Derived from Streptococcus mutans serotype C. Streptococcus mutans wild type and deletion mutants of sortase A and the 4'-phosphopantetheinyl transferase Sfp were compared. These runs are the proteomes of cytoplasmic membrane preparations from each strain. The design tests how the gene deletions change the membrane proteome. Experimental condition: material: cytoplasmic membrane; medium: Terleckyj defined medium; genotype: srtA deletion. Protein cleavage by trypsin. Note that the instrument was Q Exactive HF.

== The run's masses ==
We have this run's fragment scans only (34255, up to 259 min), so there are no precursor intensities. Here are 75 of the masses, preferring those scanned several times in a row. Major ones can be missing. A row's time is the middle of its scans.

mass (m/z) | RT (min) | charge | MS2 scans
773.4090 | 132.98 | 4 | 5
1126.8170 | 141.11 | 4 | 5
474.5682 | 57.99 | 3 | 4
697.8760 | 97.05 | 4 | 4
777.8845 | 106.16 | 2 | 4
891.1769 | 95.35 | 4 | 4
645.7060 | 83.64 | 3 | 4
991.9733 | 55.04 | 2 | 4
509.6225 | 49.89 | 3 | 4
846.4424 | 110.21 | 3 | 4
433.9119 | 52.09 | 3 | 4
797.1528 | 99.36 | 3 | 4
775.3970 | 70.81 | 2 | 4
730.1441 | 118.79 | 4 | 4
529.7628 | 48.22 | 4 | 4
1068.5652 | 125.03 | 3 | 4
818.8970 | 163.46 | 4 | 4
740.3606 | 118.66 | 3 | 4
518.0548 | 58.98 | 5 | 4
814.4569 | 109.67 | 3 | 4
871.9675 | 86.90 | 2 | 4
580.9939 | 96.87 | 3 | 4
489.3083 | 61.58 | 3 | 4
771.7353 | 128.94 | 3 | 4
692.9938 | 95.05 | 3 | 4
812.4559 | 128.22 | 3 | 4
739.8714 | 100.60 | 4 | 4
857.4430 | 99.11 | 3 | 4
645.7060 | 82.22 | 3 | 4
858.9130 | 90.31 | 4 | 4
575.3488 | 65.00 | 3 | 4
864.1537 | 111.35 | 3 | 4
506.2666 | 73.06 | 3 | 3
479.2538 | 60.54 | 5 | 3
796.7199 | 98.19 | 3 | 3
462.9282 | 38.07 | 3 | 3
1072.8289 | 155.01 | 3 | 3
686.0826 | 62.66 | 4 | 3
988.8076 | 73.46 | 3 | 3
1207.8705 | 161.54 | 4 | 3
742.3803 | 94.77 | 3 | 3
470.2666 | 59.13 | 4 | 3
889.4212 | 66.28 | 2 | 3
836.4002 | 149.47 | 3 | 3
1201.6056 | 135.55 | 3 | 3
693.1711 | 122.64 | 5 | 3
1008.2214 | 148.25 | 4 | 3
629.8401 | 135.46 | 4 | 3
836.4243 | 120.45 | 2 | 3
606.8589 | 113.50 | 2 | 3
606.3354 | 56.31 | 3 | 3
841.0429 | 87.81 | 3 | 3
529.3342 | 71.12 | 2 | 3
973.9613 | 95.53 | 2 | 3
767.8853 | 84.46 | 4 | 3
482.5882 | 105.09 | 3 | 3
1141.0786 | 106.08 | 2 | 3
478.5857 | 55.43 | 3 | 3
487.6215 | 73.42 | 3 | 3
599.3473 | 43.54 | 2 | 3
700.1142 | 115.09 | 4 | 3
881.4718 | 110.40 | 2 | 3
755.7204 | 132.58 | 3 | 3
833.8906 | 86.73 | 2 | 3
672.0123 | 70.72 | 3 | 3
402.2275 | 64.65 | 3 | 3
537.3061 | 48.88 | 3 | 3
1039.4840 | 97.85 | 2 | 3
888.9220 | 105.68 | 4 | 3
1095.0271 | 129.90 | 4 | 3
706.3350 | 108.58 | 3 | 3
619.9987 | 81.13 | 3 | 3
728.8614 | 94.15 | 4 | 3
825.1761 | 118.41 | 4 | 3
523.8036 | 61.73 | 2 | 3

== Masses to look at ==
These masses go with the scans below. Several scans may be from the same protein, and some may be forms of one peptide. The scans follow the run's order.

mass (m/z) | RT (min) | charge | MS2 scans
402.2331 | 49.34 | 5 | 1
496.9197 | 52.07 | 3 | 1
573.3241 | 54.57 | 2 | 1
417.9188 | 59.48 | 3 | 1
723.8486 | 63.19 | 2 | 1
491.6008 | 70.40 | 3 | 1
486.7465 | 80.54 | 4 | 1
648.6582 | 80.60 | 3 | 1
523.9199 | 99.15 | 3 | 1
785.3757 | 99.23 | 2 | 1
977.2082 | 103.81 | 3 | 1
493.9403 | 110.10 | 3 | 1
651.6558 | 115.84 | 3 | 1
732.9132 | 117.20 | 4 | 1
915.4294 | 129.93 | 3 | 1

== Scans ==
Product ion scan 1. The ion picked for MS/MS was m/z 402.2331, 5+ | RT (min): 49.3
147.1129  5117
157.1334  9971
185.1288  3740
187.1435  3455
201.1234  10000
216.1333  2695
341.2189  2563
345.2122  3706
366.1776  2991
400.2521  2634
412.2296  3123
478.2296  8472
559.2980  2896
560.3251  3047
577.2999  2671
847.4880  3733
Matched peaks:
147.1129  y1 +K
412.2296  y3 +HQ
559.2980  y4 +F
216.1333  b2 +SK
400.2521  b4 +AI
366.1776  internal-LDH
Call: SKAIIKLDHIDITFHQK
Confidence: 90%
Alternatives: n/a
From: Methionine import ATP-binding protein MetN (metN, Q93DA2)

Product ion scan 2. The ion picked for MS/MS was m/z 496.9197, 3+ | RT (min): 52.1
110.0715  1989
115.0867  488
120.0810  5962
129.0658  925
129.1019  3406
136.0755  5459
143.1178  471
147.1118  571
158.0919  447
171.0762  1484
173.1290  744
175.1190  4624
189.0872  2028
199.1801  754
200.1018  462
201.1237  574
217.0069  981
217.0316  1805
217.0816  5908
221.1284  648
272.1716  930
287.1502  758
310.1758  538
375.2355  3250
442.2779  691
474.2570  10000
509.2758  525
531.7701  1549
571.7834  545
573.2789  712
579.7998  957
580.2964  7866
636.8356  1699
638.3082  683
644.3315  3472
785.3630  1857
Matched peaks: -
Call: unassigned

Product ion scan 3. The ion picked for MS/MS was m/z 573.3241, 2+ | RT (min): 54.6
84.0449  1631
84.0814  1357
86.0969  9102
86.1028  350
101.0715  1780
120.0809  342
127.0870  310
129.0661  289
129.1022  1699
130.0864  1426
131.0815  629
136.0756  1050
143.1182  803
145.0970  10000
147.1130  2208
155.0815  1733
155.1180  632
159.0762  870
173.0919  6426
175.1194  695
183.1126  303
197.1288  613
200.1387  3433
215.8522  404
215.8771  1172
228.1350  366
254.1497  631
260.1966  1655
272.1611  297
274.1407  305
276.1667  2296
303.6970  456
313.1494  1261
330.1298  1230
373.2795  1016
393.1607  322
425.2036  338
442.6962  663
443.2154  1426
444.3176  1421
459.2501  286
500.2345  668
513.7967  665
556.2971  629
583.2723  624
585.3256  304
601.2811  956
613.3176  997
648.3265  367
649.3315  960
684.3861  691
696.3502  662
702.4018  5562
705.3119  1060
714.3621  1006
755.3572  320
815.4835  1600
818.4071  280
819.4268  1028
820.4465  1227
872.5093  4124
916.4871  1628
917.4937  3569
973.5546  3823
Matched peaks:
147.1130  y1 +K
260.1966  y2 +I
373.2795  y3 +L
444.3176  y4 +A
702.4018  y6 +EE
815.4835  y7 +I
872.5093  y8 +G
973.5546  y9 +T
173.0919  b2 +TA
274.1407  b3 +T
129.1022  y1-18
130.0864  y1-17
684.3861  y6-18
513.7967  y10-18(2+)
155.0815  b2-18
313.1494  b4-18
755.3572  b8-18
145.0970  a2
131.0815  internal-TG-28
159.0762  internal-TG
254.1497  internal-TGI-18
272.1611  internal-TGI
330.1298  internal-EEA
443.2154  internal-IEEA
84.0449  immonium E-18
84.0814  immonium K-17
86.0969  immonium L/I
Call: TATGIEEALIK
Confidence: 99%
Alternatives: n/a
From: Methionine import ATP-binding protein MetN (metN, Q93DA2)

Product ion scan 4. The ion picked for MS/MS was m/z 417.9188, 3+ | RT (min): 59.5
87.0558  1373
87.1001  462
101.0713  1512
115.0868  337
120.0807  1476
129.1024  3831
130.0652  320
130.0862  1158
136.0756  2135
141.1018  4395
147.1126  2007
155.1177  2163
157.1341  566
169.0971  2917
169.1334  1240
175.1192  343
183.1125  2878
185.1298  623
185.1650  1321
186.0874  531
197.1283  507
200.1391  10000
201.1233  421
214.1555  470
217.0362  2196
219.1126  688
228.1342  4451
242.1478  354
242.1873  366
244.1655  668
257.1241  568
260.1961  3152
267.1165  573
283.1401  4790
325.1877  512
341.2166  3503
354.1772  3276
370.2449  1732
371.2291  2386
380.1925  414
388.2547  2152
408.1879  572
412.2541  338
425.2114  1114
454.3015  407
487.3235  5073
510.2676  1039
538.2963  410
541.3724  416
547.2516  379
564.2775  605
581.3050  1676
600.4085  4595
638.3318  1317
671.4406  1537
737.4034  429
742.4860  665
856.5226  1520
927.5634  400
Matched peaks:
147.1126  y1 +K
260.1961  y2 +L
388.2547  y3 +Q
487.3235  y4 +V
244.1655  y4(2+)
600.4085  y5 +L
671.4406  y6 +A
742.4860  y7 +A
856.5226  y8 +N
927.5634  y9 +A
228.1342  b2 +NL
325.1877  b3 +P
510.2676  b5 +AN
581.3050  b6 +A
129.1024  y1-18
130.0862  y1-17
242.1873  y2-18
370.2449  y3-18
371.2291  y3-17
564.2775  b6-17
87.0558  a1
200.1391  a2
141.1018  internal-PA-28
157.1341  internal-AL-28
169.0971  internal-PA
185.1298  internal-AL
186.0874  internal-AN
214.1555  internal-QL-28
242.1478  internal-QL
257.1241  internal-ANA
283.1401  internal-PAN
341.2166  internal-LVQ
354.1772  internal-PANA
412.2541  internal-ALVQ
425.2114  internal-PANAA
454.3015  internal-LVQL
538.2963  internal-PANAAL
101.0713  immonium Q
Call: NLPANAALVQLK
Confidence: 99%
Alternatives: n/a
From: Methionine import ATP-binding protein MetN (metN, Q93DA2)

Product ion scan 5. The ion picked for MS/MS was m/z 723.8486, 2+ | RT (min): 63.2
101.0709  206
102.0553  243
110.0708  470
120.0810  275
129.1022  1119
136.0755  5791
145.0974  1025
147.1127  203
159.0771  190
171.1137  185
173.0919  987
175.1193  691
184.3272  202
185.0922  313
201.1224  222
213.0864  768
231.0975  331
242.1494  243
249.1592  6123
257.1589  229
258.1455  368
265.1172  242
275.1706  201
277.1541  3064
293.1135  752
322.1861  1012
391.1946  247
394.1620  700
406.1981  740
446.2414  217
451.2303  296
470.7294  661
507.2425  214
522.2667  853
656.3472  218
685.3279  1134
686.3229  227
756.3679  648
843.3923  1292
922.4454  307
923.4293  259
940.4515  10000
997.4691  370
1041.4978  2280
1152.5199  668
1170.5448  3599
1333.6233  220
Matched peaks:
175.1193  y1 +R
322.1861  y2 +F
451.2303  y3 +E
522.2667  y4 +A
685.3279  y5 +Y
756.3679  y6 +A
843.3923  y7 +S
940.4515  y8 +P
470.7294  y8(2+)
1041.4978  y9 +T
1170.5448  y10 +E
1333.6233  y11 +Y
277.1541  b2 +LY
406.1981  b3 +E
507.2425  b4 +T
922.4454  y8-18
923.4293  y8-17
1152.5199  y10-18
249.1592  a2
159.0771  internal-SA
185.0922  internal-PS
213.0864  internal-ET-18
231.0975  internal-ET
265.1172  internal-YE-28
293.1135  internal-YE
394.1620  internal-YET
102.0553  immonium E
120.0810  immonium F
136.0755  immonium Y
Call: LYETPSAYAEFR
Confidence: 99%
Alternatives: n/a
From: 6-carboxy-5,6,7,8-tetrahydropterin synthase (SMU_917c, Q8DUK8)

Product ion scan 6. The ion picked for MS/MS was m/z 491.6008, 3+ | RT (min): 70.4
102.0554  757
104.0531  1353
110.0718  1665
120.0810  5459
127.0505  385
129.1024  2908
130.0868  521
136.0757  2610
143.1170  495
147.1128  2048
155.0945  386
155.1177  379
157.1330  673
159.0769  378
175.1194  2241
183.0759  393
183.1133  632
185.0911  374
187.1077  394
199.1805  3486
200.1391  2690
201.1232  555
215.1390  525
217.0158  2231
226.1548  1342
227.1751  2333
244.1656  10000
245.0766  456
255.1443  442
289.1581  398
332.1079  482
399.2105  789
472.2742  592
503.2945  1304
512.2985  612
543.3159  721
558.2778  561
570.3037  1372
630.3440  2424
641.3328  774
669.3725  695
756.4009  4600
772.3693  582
Matched peaks:
147.1128  y1 +K
244.1656  y2 +P
472.2742  y4 +LD
543.3159  y5 +A
630.3440  y6 +S
227.1751  b2 +IL
129.1024  y1-18
130.0868  y1-17
226.1548  y2-18
199.1805  a2
332.1079  internal-SDE
102.0554  immonium E
Call: ILISDEATSALDPK
Confidence: 90%
Alternatives: n/a
From: Methionine import ATP-binding protein MetN (metN, Q93DA2)

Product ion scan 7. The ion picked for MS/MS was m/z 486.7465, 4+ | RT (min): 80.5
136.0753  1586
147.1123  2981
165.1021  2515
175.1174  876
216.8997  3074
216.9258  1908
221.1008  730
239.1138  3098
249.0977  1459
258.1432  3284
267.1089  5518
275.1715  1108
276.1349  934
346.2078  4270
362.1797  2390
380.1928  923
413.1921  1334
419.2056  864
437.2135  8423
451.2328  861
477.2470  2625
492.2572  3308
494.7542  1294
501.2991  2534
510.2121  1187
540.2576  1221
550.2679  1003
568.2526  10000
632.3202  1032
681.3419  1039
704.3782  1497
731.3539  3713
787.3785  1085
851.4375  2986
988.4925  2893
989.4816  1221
Matched peaks:
147.1123  y1 +K
275.1715  y2 +Q
346.2078  y3 +A
477.2470  y4 +M
704.3782  y6 +NL
851.4375  y7 +F
988.4925  y8 +H
494.7542  y8(2+)
632.3202  y10(2+) +FQ
267.1089  b2 +HE
380.1928  b3 +I
437.2135  b4 +G
568.2526  b5 +M
681.3419  b6 +I
258.1432  y2-17
550.2679  y9-17(2+)
249.0977  b2-18
362.1797  b3-18
419.2056  b4-18
239.1138  a2
540.2576  a5
276.1349  internal-FQ
413.1921  internal-FQH
Call: HEIGMIFQHFNLMAQK
Confidence: 99%
Alternatives: n/a
From: Methionine import ATP-binding protein MetN (metN, Q93DA2)

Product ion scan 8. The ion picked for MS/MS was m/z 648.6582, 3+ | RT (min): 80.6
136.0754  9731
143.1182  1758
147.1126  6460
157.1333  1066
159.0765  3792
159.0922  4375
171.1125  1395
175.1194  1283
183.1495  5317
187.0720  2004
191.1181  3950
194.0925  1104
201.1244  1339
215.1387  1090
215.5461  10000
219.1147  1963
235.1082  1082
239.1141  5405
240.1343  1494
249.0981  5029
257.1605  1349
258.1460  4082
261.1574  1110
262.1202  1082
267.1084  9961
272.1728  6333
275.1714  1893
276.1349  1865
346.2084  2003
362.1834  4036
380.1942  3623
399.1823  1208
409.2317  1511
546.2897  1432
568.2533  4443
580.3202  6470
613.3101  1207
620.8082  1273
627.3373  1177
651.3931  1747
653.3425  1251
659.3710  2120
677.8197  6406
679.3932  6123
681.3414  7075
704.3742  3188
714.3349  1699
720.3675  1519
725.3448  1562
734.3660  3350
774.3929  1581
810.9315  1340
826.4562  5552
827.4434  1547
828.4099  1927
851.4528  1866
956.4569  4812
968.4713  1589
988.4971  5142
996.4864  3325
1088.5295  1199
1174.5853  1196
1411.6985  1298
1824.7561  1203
Same neutral mass as scan 7, in a different charge state and at about the same time. The peaks in common include that scan's b5, b6, y1, y2, y3, y6, y7 and y8.
Matched peaks:
147.1126  y1 +K
275.1714  y2 +Q
346.2084  y3 +A
704.3742  y6 +NLM
851.4528  y7 +F
988.4971  y8 +H
267.1084  b2 +HE
380.1942  b3 +I
219.1147  b4(2+) +G
568.2533  b5 +M
681.3414  b6 +I
828.4099  b7 +F
956.4569  b8 +Q
620.8082  b10(2+) +HF
677.8197  b11(2+) +N
734.3660  b12(2+) +L
257.1605  y2-18
258.1460  y2-17
774.3929  y13-17(2+)
249.0981  b2-18
362.1834  b3-18
725.3448  b12-18(2+)
239.1141  a2
653.3425  a6
143.1182  internal-IG-28
171.1125  internal-IG
261.1574  internal-IF
262.1202  internal-FN
276.1349  internal-FQ
Call: HEIGMIFQHFNLMAQK
Confidence: 99%
Alternatives: n/a
From: Methionine import ATP-binding protein MetN (metN, Q93DA2)

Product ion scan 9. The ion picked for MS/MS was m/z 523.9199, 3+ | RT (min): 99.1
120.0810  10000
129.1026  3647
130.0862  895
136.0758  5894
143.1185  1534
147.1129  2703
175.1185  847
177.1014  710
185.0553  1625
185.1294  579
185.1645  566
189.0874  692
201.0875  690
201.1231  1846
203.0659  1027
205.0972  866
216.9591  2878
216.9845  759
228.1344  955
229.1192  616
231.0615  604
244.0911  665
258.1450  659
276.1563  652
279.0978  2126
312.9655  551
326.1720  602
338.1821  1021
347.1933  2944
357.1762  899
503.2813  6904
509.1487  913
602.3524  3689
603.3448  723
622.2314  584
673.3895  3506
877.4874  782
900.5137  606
Matched peaks:
147.1129  y1 +K
276.1563  y2 +E
347.1933  y3 +A
503.2813  y5 +GV
602.3524  y6 +V
673.3895  y7 +A
877.4874  y9 +GF
231.0615  b2 +DD
509.1487  b4 +YD
622.2314  b5 +L
129.1026  y1-18
130.0862  y1-17
258.1450  y2-18
203.0659  a2
177.1014  internal-GF-28
185.1294  internal-LA
201.0875  internal-AE
201.1231  internal-DL-28
205.0972  internal-GF
228.1344  internal-AVG
229.1192  internal-DL
279.0978  internal-DY
357.1762  internal-DLAG
120.0810  immonium F
136.0758  immonium Y
Call: DDYDLAGFAVGVAEK
Confidence: 99%
Alternatives: n/a
From: Phosphoribosylformylglycinamidine cyclo-ligase (purM, Q8DWL1)

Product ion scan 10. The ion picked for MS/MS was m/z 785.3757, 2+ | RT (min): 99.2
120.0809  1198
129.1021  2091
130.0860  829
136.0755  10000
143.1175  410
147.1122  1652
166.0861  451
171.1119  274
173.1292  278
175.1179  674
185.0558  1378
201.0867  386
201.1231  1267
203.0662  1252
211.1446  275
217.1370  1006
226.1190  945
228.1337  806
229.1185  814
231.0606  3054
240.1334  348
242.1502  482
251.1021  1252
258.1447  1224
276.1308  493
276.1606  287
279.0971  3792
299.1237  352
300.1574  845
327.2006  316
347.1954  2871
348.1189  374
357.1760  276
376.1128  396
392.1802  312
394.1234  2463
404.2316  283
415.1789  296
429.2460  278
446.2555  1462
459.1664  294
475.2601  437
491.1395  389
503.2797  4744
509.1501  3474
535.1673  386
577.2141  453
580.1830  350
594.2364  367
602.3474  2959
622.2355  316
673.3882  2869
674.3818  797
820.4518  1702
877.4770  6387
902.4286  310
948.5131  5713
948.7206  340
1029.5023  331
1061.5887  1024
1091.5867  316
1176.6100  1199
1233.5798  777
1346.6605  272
The same neutral mass as scan 9, at another charge and at about the same time. Shared peaks include that scan's b5, y1, y2, y3, y5, y6, y7 and y9.
Matched peaks:
147.1122  y1 +K
276.1606  y2 +E
347.1954  y3 +A
446.2555  y4 +V
503.2797  y5 +G
602.3474  y6 +V
673.3882  y7 +A
820.4518  y8 +F
877.4770  y9 +G
948.5131  y10 +A
1061.5887  y11 +L
1176.6100  y12 +D
231.0606  b2 +DD
394.1234  b3 +Y
509.1501  b4 +D
622.2355  b5 +L
129.1021  y1-18
130.0860  y1-17
258.1447  y2-18
376.1128  b3-18
491.1395  b4-18
203.0662  a2
594.2364  a5
143.1175  internal-AV-28
171.1119  internal-AV
201.0867  internal-AE
201.1231  internal-DL-28
228.1337  internal-AVG
229.1185  internal-DL
242.1502  internal-LAG
251.1021  internal-DY-28
279.0971  internal-DY
327.2006  internal-AVGV
357.1760  internal-DLAG
392.1802  internal-YDL
120.0809  immonium F
136.0755  immonium Y
Call: DDYDLAGFAVGVAEK
Confidence: 99%
Alternatives: n/a
From: Phosphoribosylformylglycinamidine cyclo-ligase (purM, Q8DWL1)

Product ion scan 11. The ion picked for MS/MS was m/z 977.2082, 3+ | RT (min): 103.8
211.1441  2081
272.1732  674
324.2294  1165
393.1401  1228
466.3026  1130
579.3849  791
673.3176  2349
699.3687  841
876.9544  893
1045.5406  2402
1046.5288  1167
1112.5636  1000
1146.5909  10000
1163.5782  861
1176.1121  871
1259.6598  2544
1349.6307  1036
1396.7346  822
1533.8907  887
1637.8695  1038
Matched peaks:
272.1732  y2 +PR
1045.5406  y10
1146.5909  y11 +T
1259.6598  y12 +I
1396.7346  y13 +H
1637.8695  y16 +GIA
876.9544  y17(2+) +N[Deamidated]
1176.1121  y22(2+)
466.3026  b5
579.3849  b6 +I
1533.8907  b15
211.1441  internal-LP
324.2294  internal-LPL
Call: AALPLIKEELVN[Deamidated]GIAHITGGGFIENVPR
Confidence: 85%
Alternatives: n/a
From: Phosphoribosylformylglycinamidine cyclo-ligase (purM, Q8DWL1)

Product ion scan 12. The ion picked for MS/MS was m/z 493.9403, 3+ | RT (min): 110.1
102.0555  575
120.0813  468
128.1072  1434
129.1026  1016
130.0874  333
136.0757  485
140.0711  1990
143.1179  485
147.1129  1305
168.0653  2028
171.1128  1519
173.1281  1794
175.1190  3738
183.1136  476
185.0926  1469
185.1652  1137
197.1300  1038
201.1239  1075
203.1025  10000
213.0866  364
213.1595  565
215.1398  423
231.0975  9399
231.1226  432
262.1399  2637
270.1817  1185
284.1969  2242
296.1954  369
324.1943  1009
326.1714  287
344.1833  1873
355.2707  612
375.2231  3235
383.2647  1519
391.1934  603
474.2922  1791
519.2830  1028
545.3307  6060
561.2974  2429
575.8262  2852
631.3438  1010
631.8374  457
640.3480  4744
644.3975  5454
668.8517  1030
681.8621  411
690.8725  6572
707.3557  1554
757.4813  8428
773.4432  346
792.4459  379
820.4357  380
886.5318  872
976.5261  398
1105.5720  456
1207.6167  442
Matched peaks:
175.1190  y1 +R
391.1934  y3 +TD
561.2974  y5 +GL
773.4432  y7 +LV
519.2830  y9(2+) +LE[Cation:Na]
575.8262  y10(2+) +L
640.3480  y11(2+) +E
690.8725  y12(2+) +T
201.1239  b2 +VT
707.3557  b6
820.4357  b7 +L
976.5261  b9 +VG
631.3438  y11-18(2+)
631.8374  y11-17(2+)
681.8621  y12-18(2+)
183.1136  b2-18
173.1281  a2
792.4459  a7
270.1817  internal-LVG
326.1714  internal-TEL-18
344.1833  internal-TEL
383.2647  internal-LVGL
102.0555  immonium E
Call: VTELLELVGLTDR with a sodium ion in place of a proton (+21.982 Da); the site is not settled
Confidence: 90%
Alternatives: n/a
From: Methionine import ATP-binding protein MetN (metN, Q93DA2)

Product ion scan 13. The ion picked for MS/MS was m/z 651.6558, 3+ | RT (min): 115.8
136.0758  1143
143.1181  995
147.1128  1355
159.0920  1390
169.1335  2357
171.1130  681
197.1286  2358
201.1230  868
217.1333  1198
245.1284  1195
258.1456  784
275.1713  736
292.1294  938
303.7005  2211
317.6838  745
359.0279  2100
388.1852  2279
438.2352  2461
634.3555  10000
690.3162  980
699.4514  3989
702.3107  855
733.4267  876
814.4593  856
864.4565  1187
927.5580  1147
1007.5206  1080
Matched peaks: -
Call: unknown

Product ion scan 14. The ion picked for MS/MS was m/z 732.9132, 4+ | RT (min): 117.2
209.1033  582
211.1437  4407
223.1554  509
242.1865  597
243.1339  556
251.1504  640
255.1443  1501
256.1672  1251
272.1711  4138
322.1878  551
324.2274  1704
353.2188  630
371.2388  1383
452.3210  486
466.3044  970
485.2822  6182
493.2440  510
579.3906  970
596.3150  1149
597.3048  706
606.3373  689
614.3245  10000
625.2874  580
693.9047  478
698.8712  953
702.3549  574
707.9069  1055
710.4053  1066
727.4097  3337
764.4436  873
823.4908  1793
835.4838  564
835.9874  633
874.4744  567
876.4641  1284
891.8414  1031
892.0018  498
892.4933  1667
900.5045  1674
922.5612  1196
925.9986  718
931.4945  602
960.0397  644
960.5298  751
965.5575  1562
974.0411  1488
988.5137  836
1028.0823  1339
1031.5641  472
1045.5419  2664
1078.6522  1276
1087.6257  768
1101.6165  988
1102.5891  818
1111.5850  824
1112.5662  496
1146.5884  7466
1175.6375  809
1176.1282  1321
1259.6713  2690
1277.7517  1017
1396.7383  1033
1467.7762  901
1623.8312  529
Against scan 11, this peptide measures about 0.98 Da lighter. Shared peaks include scan 11's b5, b6, y2, y10, y11, y12 and y13. Moved by the same mass, divided by the ion's charge: that scan's y17(2+) to 876.4641, y22(2+) to 1175.6375.
Matched peaks:
272.1711  y2 +PR
371.2388  y3 +V
485.2822  y4 +N
614.3245  y5 +E
727.4097  y6 +I
874.4744  y7 +F
931.4945  y8 +G
988.5137  y9 +G
1045.5419  y10 +G
1146.5884  y11 +T
1259.6713  y12 +I
1396.7383  y13 +H
698.8712  y13(2+)
1467.7762  y14 +A
876.4641  y17(2+) +NGI
925.9986  y18(2+) +V
1111.5850  y21(2+) +EEL
1175.6375  y22(2+) +K
256.1672  b3 +AAL
353.2188  b4 +P
466.3044  b5 +L
579.3906  b6 +I
965.5575  b9 +KEE
1078.6522  b10 +L
835.4838  b16(2+)
1028.0823  b21(2+)
1101.6165  b22(2+) +F
255.1443  y2-17
596.3150  y5-18
597.3048  y5-17
1102.5891  y21-18(2+)
209.1033  internal-AH
211.1437  internal-LP
223.1554  internal-HI-28
242.1865  internal-IK
243.1339  internal-EL
251.1504  internal-HI
322.1878  internal-IAH
324.2274  internal-LPL
452.3210  internal-PLIK
710.4053  internal-PLIKEE
835.9874  b16(2+) M+1
Call: AALPLIKEELVNGIAHITGGGFIENVPR
Confidence: 99%
Alternatives: n/a
From: Phosphoribosylformylglycinamidine cyclo-ligase (purM, Q8DWL1)

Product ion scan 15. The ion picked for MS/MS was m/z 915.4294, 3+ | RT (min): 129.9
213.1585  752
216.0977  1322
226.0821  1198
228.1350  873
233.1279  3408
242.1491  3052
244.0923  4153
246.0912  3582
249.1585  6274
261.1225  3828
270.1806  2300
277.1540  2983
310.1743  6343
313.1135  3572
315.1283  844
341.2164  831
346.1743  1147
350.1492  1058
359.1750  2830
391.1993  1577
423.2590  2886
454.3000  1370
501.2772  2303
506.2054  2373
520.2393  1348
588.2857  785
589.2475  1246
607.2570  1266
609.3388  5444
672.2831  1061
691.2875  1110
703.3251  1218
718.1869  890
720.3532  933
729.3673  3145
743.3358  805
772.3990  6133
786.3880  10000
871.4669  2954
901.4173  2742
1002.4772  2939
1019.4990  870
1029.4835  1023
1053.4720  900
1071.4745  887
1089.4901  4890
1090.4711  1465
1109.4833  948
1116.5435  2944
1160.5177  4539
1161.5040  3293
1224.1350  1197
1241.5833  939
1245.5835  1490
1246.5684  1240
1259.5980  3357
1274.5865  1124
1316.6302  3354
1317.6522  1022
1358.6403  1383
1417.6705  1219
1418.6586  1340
Matched peaks:
310.1743  y2 +YK
423.2590  y3 +I
609.3388  y4 +W
772.3990  y5 +Y
871.4669  y6 +V
1116.5435  y8 +NM
1245.5835  y9 +E
1316.6302  y10 +A
1417.6705  y11 +T
277.1540  b2 +YL
391.1993  b3 +N
520.2393  b4 +E
720.3532  b6 +SL
703.3251  b6-17
249.1585  a2
315.1283  internal-AEN
506.2054  internal-PYMN
Call: YLNESLPYMNTTAENMVYWIYK via the M+1 peak
Confidence: 85%
Alternatives: YLNESLPYMN[Deamidated]TTAENMVYWIYK (10%)
Deamidation and a 13C precursor both add about 1 Da.
From: 6-carboxy-5,6,7,8-tetrahydropterin synthase (SMU_917c, Q8DUK8)

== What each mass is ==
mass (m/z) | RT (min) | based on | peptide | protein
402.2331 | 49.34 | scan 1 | SKAIIKLDHIDITFHQK | metN
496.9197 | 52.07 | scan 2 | no label | -
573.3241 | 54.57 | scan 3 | TATGIEEALIK | metN
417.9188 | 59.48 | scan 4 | NLPANAALVQLK | metN
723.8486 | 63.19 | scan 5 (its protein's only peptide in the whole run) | LYETPSAYAEFR | 6-carboxy-5,6,7,8-tetrahydropterin synthase (Q8DUK8) (rests on one peptide)
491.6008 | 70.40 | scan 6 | ILISDEATSALDPK | metN
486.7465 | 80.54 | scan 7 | HEIGMIFQHFNLMAQK | metN
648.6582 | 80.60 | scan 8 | HEIGMIFQHFNLMAQK | metN
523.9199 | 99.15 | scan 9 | DDYDLAGFAVGVAEK | purM
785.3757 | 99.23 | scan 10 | DDYDLAGFAVGVAEK | purM
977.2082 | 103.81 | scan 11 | AALPLIKEELVN[Deamidated]GIAHITGGGFIENVPR | purM
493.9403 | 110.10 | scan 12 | VTELLELVGLTDR + a sodium ion in place of a proton (+21.982 Da) (site open) | metN
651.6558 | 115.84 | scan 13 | no label | -
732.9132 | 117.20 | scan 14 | AALPLIKEELVNGIAHITGGGFIENVPR | purM
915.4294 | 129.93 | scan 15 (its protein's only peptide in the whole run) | YLNESLPYMNTTAENMVYWIYK via the M+1 peak | 6-carboxy-5,6,7,8-tetrahydropterin synthase (Q8DUK8) (rests on one peptide)

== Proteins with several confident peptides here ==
- Scans 1, 3, 4, 6, 7, 8 and 12: 6 peptides of Methionine import ATP-binding protein MetN (metN, Q93DA2). These scans cover residues 2-18, 91-106, 130-142, 170-183, 252-262 and 271-282 of its 354 residues.
- Scans 5 and 15: 2 peptides of 6-carboxy-5,6,7,8-tetrahydropterin synthase (SMU_917c, Q8DUK8). These scans cover residues 90-111 and 130-141 of its 148 residues.
- Scans 9, 10, 11 and 14: 2 peptides of Phosphoribosylformylglycinamidine cyclo-ligase (purM, Q8DWL1). These scans cover residues 151-165 and 231-258 of its 340 residues.